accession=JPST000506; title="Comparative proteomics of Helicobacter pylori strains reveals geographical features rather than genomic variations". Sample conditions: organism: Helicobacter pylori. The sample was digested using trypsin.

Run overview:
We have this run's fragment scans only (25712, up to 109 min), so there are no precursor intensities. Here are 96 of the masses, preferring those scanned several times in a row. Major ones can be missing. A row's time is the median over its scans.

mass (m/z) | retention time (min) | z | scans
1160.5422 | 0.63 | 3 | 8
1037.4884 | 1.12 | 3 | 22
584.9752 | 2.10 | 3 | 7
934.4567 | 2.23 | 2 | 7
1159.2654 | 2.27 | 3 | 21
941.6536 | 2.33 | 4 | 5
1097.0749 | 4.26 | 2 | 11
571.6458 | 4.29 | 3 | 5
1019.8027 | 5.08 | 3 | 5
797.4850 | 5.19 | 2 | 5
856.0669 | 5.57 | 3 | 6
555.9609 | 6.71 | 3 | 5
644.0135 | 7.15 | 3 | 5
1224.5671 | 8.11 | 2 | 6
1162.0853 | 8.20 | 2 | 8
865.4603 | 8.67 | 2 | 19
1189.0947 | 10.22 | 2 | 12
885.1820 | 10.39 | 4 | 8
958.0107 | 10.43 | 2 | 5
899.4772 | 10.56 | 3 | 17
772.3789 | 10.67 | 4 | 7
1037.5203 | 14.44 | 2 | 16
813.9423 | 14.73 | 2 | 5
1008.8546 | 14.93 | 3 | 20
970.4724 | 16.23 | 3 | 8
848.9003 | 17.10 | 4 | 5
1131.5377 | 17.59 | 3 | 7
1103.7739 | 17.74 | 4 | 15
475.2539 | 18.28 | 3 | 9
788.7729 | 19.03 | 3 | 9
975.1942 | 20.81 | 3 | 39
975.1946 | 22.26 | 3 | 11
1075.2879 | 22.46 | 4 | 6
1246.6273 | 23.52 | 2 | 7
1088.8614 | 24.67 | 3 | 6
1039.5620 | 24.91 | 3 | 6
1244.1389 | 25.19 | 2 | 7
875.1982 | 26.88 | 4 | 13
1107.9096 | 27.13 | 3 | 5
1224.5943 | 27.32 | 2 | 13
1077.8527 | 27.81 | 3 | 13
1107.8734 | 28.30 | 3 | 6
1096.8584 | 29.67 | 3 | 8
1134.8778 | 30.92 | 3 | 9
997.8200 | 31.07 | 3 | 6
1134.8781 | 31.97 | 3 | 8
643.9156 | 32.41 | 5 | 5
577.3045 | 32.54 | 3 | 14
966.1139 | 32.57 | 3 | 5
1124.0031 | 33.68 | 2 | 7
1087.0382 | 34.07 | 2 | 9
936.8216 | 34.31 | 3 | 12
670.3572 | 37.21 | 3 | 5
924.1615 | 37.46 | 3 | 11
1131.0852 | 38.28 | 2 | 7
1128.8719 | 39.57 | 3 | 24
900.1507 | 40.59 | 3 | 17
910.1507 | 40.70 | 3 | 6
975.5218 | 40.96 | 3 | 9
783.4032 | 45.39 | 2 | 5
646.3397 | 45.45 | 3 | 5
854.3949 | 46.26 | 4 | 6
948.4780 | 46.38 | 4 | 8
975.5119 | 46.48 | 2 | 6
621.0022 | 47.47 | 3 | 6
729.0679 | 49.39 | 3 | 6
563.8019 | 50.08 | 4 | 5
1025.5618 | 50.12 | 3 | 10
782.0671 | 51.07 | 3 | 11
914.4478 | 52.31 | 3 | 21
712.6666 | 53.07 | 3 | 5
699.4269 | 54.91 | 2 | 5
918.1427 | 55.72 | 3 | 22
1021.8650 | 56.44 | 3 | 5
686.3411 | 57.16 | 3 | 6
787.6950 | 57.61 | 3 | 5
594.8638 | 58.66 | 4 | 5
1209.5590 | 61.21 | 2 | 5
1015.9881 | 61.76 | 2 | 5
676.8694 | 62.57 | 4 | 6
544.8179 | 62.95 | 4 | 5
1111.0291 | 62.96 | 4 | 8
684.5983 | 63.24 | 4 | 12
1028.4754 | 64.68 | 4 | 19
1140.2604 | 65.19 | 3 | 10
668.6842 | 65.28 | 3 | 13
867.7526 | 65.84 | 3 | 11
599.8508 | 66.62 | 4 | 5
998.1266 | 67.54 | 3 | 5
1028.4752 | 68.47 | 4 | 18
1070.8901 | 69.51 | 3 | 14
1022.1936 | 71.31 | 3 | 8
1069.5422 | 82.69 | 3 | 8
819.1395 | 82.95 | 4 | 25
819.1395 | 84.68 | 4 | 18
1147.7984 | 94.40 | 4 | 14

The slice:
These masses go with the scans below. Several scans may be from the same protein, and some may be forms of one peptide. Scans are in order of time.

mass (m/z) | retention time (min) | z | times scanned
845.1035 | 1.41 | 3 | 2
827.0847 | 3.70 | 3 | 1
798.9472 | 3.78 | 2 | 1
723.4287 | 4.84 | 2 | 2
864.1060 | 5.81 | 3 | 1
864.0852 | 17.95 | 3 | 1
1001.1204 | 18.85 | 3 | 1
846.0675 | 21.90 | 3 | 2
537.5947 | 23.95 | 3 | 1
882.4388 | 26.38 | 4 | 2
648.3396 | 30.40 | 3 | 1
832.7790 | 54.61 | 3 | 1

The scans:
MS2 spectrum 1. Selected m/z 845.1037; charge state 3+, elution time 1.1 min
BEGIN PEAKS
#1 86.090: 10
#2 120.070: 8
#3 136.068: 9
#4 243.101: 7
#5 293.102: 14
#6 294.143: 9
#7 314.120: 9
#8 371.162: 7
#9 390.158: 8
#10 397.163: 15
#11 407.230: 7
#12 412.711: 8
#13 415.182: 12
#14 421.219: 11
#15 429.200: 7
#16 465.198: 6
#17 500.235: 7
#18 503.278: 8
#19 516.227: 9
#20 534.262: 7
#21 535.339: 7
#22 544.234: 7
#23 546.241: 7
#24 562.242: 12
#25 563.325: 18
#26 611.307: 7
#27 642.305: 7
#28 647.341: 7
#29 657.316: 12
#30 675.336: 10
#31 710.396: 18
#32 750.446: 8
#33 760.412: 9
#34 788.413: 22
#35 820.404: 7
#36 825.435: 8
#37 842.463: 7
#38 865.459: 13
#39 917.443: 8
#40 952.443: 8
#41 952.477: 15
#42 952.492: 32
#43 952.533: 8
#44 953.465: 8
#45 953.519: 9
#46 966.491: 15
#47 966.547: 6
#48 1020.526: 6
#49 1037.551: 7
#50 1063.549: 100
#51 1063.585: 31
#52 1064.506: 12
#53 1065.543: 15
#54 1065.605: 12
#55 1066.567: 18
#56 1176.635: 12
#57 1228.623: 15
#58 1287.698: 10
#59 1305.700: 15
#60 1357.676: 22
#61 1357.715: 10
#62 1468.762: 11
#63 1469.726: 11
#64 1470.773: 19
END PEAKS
Matches:
#1 VGHLGVFNQIYEIPTDTFLLEK | very high
Peak assignments: 750.446 [y6], 865.459 [y7], 966.491 [y8], 1063.549 [y9], 1176.635 [y10], 1305.700 [y11], 1468.762 [y12], 294.143 [b3], 407.230 [b4], 563.325 [b6], 710.396 [b7], 412.711 [b8 2+], 952.492 [b9], 1065.605 [b10], 1228.623 [b11], 1357.676 [b12], 1470.773 [b13], 1287.698 [y11-H2O], 1064.506 [b19-NH3 2+], 535.339 [a6], 415.182 [internal PTDT], 465.198 [internal TDTF], 503.278 [internal FLLE], 562.242 [internal PTDTF], 675.336 [internal PTDTFL]

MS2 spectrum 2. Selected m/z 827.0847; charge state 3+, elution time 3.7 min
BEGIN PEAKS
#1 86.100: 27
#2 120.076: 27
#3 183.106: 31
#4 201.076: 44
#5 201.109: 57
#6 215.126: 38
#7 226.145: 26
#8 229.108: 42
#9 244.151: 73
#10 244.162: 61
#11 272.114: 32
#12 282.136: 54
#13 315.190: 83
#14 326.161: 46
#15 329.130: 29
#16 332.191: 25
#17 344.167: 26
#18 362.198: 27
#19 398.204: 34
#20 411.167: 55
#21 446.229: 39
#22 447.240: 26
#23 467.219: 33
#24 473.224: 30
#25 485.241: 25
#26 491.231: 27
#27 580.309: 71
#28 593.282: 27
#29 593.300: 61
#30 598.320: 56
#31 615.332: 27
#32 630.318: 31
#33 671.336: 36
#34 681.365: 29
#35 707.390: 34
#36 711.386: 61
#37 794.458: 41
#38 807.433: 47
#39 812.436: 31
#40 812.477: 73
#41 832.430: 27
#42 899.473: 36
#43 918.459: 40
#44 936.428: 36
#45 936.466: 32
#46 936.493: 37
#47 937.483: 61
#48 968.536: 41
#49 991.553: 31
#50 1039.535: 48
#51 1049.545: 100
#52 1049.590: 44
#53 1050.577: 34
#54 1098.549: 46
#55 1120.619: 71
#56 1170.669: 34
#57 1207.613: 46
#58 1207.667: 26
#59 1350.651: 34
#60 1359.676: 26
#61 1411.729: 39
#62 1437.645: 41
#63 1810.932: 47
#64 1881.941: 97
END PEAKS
Matches:
#1 LFHSLLTSSATNSALETLFMAPK | low
#2 LFHSLLTSSATSNALETLFMAPK | low
More than one sequence is compatible with the scan.
Peak assignments under the best match: 244.162 [y2], 315.190 [y3], 446.229 [y4], 593.300 [y5], 807.433 [y7], 936.493 [y8], 1049.590 [y9], 1120.619 [y10], 1207.613 [y11], 1881.941 [y18], 398.204 [b3], 485.241 [b4], 598.320 [b5], 711.386 [b6], 812.477 [b7], 899.473 [b8], 1359.676 [b13], 918.459 [y8-H2O], 467.219 [b4-H2O], 580.309 [b5-H2O], 794.458 [b7-H2O], 968.536 [b9-H2O], 1039.535 [b10-H2O], 671.336 [b13-H2O 2+], 362.198 [internal TLF], 120.076 [Imm-F], 1050.577 [y9 isotope]

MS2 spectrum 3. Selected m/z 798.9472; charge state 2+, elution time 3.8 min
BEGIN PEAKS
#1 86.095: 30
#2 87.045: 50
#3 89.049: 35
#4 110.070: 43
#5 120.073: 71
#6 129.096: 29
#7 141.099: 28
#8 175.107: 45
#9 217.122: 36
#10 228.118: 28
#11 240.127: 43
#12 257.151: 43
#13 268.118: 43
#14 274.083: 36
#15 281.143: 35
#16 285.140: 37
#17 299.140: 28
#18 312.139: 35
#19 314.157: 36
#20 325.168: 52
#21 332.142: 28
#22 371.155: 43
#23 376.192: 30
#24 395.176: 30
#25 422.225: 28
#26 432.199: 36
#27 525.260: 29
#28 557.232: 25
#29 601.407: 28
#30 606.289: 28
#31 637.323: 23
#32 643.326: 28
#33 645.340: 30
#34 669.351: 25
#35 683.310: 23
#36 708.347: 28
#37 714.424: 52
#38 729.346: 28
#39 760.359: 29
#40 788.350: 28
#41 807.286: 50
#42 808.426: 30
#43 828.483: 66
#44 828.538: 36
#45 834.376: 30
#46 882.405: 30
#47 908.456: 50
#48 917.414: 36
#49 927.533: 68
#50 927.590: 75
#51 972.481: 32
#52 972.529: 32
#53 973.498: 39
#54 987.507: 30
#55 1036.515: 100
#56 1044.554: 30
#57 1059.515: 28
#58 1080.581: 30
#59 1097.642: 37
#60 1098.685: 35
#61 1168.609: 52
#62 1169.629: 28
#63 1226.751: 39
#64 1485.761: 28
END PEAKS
Matches: unidentified

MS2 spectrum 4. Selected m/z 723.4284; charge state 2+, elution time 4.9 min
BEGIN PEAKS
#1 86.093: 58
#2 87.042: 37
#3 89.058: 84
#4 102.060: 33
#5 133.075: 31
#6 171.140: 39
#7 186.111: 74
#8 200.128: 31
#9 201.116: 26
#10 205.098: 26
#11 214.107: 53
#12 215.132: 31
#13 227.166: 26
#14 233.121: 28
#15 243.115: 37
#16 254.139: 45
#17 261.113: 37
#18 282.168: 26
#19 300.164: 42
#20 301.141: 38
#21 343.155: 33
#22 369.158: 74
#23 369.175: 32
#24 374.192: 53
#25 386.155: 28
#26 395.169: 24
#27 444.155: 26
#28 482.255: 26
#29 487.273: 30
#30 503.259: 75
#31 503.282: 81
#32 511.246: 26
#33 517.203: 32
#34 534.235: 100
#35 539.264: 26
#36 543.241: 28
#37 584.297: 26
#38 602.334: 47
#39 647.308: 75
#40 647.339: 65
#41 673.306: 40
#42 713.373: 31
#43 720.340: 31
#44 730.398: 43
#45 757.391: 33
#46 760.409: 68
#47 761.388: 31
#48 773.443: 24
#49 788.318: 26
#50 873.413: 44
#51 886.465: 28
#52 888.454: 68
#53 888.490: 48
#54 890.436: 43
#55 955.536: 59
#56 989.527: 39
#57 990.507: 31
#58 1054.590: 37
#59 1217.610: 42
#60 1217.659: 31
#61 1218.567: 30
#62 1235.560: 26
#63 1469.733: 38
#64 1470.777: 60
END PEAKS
Matches: no reliable match

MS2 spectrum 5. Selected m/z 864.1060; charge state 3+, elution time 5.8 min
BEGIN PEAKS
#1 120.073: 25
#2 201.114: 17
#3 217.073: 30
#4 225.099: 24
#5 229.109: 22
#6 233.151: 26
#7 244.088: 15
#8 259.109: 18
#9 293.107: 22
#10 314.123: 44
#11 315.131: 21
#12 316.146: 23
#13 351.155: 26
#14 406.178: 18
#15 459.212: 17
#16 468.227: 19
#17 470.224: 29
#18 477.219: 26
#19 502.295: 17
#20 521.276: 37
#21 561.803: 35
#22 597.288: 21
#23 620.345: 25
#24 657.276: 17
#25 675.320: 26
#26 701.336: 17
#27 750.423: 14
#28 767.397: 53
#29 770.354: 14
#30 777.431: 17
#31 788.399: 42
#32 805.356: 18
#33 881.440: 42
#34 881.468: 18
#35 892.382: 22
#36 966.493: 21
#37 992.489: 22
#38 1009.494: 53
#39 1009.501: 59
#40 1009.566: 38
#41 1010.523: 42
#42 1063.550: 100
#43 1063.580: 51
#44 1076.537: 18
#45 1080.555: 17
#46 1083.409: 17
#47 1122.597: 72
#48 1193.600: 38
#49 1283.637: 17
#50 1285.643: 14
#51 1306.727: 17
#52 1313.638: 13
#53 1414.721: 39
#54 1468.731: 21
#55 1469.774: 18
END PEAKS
Relative to scan 1, the neutral mass is about 57.01 Da heavier. Shared peaks include scan 1's y8 and y12. Moved by the same mass: scan 1's b6 to 620.345, b7 to 767.397, b9 to 1009.501, b10 to 1122.597, b11 to 1285.643.
Matches:
#1 VGH[Carbamidomethyl]LGVFNQIYEIPTDTFLLEK | low
#2 [Carbamidomethyl]-VGHLGVFNQIYEIPTDTFLLEK | very low
Same sequence; the site is what is uncertain.
Peak assignments under the best match: 750.423 [y6], 966.493 [y8], 1063.580 [y9], 1468.731 [y12], 521.276 [b5], 620.345 [b6], 767.397 [b7], 881.468 [b8], 1009.501 [b9], 1122.597 [b10], 561.803 [b10 2+], 1285.643 [b11], 1414.721 [b12], 992.489 [b9-NH3], 675.320 [internal PTDTFL]

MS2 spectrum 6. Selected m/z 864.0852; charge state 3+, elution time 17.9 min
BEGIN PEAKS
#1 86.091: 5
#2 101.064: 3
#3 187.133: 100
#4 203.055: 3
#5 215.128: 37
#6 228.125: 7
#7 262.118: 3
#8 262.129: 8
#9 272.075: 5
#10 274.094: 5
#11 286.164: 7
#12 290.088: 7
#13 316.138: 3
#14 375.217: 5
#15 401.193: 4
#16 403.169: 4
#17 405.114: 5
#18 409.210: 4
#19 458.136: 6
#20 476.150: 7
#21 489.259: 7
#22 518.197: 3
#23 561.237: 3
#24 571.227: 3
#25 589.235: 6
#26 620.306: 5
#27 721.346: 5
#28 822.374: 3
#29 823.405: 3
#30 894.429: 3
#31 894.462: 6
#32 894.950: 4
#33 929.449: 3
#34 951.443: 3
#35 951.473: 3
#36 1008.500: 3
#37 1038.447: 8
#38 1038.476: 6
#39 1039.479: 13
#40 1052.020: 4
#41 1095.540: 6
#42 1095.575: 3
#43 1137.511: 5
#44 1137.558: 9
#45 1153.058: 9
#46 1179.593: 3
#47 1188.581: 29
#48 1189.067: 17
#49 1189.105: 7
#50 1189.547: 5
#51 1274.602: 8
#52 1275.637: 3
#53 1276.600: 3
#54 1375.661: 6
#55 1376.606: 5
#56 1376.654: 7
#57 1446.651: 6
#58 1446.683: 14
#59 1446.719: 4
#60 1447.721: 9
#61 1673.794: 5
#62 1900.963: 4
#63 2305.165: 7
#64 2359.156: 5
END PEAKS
Matches:
#1 TLADSSDILN[Deamidated]IATHVSETTMNLDK | high
Peak assignments: 375.217 [y3], 489.259 [y4], 620.306 [y5], 721.346 [y6], 822.374 [y7], 951.443 [y8], 1038.476 [y9], 1137.558 [y10], 1274.602 [y11], 1375.661 [y12], 1446.683 [y13], 894.462 [y16 2+], 1900.963 [y17], 1008.500 [y18 2+], 1052.020 [y19 2+], 1095.540 [y20 2+], 2305.165 [y21], 1153.058 [y21 2+], 1188.581 [y22 2+], 401.193 [b4], 2359.156 [y22-NH3], 1179.593 [y22-H2O 2+], 894.950 [y16 2+ isotope], 1189.067 [y22 2+ isotope], 1376.654 [y12 isotope]

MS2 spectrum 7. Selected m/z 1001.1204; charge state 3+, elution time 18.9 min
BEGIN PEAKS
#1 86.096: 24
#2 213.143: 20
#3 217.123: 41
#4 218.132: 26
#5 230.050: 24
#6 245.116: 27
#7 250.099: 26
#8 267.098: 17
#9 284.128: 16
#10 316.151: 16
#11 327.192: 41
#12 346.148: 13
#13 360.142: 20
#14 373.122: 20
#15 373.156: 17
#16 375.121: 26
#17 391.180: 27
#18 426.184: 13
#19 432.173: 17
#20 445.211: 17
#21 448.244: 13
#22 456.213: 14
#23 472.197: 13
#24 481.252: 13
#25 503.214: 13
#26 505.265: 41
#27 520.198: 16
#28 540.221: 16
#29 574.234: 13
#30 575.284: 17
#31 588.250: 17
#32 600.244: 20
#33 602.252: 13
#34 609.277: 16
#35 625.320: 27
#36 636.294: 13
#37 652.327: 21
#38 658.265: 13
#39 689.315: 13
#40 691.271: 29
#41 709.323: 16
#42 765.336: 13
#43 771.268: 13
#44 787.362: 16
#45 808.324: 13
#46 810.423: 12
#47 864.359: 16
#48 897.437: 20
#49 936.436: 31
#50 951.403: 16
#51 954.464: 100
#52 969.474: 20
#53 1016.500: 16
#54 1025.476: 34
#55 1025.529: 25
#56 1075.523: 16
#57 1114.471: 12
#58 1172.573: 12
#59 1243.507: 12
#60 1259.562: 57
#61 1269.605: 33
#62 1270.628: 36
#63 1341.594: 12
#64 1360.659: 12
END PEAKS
Matches:
#1 VLNYYSFENEVVC[Carbamidomethyl]DPFAGSGTFGMVAK | very high
Peak assignments: 448.244 [y4], 505.265 [y5], 652.327 [y6], 810.423 [y8], 897.437 [y9], 954.464 [y10], 1025.529 [y11], 1172.573 [y12], 1269.605 [y13], 936.436 [y18 2+], 327.192 [b3], 1016.500 [b8], 1259.562 [b10], 636.294 [b5-NH3], 1341.594 [b11-NH3], 472.197 [internal ENEV], 520.198 [internal FENE], 86.096 [Imm-L/I], 1270.628 [y13 isotope]

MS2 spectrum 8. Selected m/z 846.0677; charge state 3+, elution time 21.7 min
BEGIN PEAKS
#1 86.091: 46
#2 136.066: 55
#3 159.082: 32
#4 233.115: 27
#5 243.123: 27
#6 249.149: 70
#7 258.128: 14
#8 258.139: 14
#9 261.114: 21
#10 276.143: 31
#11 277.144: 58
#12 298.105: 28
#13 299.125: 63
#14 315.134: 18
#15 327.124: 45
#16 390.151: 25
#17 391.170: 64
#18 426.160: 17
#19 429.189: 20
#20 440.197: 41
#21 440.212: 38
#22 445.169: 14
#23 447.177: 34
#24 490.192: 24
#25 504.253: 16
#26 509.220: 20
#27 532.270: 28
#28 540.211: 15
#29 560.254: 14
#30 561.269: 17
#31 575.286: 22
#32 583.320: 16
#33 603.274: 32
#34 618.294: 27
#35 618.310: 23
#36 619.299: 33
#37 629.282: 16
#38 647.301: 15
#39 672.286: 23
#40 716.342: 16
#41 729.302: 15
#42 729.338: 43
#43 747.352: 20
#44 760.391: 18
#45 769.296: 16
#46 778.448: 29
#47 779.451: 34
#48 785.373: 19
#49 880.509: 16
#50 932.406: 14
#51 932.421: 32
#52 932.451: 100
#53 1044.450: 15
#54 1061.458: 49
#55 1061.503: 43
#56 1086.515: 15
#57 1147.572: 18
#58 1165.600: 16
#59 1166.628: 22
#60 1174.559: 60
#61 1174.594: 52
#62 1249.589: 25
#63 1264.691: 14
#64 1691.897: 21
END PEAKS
Matches:
#1 IYYYLSPYEGIIEWQNIDEK | very high
Peak assignments: 276.143 [y2], 391.170 [y3], 504.253 [y4], 618.310 [y5], 932.451 [y7], 1061.503 [y8], 1174.559 [y9], 277.144 [b2], 440.212 [b3], 603.274 [b4], 716.342 [b5], 1249.589 [b10], 258.139 [y2-H2O], 729.338 [y6-NH3], 1044.450 [y8-NH3], 785.373 [b6-H2O], 249.149 [a2], 575.286 [a4], 429.189 [internal WQN], 447.177 [internal PYEG], 490.192 [internal YYY]

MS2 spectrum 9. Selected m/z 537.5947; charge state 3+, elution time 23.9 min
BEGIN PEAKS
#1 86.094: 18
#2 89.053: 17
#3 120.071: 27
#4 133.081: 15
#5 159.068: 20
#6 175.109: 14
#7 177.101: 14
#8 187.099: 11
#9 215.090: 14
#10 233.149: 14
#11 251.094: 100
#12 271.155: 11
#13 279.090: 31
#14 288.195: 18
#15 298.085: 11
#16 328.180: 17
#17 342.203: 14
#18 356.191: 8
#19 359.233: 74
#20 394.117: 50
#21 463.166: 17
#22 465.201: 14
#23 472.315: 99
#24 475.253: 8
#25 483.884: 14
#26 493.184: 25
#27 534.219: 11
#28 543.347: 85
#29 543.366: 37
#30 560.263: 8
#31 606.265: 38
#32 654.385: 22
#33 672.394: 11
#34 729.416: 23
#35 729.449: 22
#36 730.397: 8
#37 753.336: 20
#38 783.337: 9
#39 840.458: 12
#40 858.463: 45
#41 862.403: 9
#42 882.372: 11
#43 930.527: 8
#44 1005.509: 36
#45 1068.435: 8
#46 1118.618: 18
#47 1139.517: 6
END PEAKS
Matches:
#1 DYDVLFEE[Carbamidomethyl]AIALR | low
#2 DYDVLFE[Carbamidomethyl]EAIALR | very low
Same sequence; the site is what is uncertain.
Peak assignments under the best match: 175.109 [y1], 288.195 [y2], 359.233 [y3], 472.315 [y4], 543.366 [y5], 729.416 [y6], 858.463 [y7], 1005.509 [y8], 1118.618 [y9], 279.090 [b2], 394.117 [b3], 493.184 [b4], 606.265 [b5], 753.336 [b6], 882.372 [b7], 1068.435 [b8], 342.203 [y3-NH3], 356.191 [y6-H2O 2+], 840.458 [y7-H2O], 251.094 [a2], 328.180 [internal DVL], 475.253 [internal DVLF], 86.094 [Imm-L/I]

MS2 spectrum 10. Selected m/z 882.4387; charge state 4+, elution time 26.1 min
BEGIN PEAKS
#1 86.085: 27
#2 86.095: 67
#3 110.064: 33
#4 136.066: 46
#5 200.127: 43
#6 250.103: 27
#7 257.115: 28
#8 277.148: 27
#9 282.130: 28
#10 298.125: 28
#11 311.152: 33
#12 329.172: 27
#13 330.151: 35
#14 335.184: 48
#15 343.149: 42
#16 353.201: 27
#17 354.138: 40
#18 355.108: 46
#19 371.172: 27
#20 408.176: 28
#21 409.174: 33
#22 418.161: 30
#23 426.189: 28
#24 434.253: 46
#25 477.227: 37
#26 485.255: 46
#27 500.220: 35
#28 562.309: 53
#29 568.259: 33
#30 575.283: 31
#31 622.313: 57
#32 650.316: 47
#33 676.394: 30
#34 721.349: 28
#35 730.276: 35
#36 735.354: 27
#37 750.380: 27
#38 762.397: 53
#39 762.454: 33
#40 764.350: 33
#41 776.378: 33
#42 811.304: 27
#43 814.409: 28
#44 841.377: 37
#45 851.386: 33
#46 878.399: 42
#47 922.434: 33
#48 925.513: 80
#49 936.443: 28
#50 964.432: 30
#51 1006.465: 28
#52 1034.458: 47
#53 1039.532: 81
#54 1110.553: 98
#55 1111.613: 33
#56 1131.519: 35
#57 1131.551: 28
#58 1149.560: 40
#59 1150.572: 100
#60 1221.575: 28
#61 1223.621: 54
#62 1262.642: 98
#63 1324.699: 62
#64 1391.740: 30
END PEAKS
Matches:
#1 GVENIHNSINALQQDVQDNLTIANYSLQVSTK | high
Peak assignments: 335.184 [y3], 434.253 [y4], 562.309 [y5], 762.454 [y7], 925.513 [y8], 1039.532 [y9], 1110.553 [y10], 1223.621 [y11], 1324.699 [y12], 650.316 [b6], 764.350 [b7], 851.386 [b8], 426.189 [b8 2+], 964.432 [b9], 1149.560 [b11], 575.283 [b11 2+], 1262.642 [b12], 1131.551 [b11-H2O], 922.434 [b17-NH3 2+], 622.313 [a6], 329.172 [internal NLT], 86.095 [Imm-L/I]

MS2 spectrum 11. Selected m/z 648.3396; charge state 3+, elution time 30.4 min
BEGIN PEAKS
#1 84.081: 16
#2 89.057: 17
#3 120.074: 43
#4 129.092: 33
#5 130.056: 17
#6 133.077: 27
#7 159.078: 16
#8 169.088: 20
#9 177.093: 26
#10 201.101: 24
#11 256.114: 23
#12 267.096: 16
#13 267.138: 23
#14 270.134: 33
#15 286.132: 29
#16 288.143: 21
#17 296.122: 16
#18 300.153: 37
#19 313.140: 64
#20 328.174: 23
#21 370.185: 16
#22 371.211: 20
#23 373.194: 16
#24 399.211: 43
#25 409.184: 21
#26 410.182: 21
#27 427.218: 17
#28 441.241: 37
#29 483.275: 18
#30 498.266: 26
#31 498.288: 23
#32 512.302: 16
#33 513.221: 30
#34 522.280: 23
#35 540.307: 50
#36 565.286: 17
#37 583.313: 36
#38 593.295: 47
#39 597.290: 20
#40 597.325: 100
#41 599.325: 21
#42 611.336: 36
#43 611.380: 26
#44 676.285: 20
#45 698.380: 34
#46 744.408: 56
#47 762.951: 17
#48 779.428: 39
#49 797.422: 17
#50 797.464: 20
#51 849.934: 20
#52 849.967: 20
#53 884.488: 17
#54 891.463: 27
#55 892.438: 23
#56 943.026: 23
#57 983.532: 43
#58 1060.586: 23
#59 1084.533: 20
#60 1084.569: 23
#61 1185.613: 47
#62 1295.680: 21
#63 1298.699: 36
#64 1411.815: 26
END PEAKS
Matches: no confident match

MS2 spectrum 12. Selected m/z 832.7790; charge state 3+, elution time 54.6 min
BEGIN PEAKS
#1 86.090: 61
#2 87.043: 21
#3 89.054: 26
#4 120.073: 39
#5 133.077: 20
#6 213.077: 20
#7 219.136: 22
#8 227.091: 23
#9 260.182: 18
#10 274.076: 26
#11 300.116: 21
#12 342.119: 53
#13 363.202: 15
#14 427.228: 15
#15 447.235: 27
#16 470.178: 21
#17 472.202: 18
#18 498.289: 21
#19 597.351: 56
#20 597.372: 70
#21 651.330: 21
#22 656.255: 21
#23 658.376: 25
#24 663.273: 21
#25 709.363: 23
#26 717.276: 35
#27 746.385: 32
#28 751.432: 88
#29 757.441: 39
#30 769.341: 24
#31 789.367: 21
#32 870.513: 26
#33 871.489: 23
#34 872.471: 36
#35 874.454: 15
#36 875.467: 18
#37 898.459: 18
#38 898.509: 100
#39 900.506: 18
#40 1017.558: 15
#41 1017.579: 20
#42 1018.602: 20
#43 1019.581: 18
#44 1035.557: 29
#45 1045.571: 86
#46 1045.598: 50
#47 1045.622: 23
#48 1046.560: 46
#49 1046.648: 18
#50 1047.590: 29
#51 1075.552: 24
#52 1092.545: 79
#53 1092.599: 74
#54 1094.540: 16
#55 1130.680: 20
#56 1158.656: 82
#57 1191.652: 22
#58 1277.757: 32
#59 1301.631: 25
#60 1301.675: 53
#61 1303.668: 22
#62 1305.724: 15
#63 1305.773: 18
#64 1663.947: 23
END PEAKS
Matches:
#1 RELVVPGFFIFVGYDVNNAVLK | very high
Peak assignments: 658.376 [y6], 757.441 [y7], 872.471 [y8], 1035.557 [y9], 1092.545 [y10], 1191.652 [y11], 498.289 [b4], 597.372 [b5], 751.432 [b7], 898.509 [b8], 1045.571 [b9], 1158.656 [b10], 1305.724 [b11], 1017.558 [y9-H2O], 1075.552 [y10-NH3], 870.513 [a8], 1017.579 [a9], 709.363 [internal PGFFIF], 1046.560 [b9 isotope]

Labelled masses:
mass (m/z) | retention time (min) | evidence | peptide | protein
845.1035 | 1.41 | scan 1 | VGHLGVFNQIYEIPTDTFLLEK | nnrE
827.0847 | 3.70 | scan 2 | LFHSLLTSSATNSALETLFMAPK (uncertain) | ppk, if the peptide is right
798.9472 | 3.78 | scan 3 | no label | -
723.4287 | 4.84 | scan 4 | no label | -
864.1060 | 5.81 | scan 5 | VGH[Carbamidomethyl]LGVFNQIYEIPTDTFLLEK (uncertain) | nnrE, if the peptide is right
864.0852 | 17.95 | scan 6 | TLADSSDILN[Deamidated]IATHVSETTMNLDK | a variant or close relative of tlpB
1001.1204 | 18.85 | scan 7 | VLNYYSFENEVVC[Carbamidomethyl]DPFAGSGTFGMVAK | Methyltransferase (A0AAX0RIA6)
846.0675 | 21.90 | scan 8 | IYYYLSPYEGIIEWQNIDEK | Lytic transglycosylase domain-containing protein (A0A7K1P222)
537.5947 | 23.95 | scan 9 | DYDVLFEE[Carbamidomethyl]AIALR (only a guess) | ahpC, if the peptide is right
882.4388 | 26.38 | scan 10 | GVENIHNSINALQQDVQDNLTIANYSLQVSTK | a variant or close relative of Methyl-accepting chemotaxis protein (A0A7K1NZ06)
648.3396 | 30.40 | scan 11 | no label | -
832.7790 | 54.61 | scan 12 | RELVVPGFFIFVGYDVNNAVLK | trxB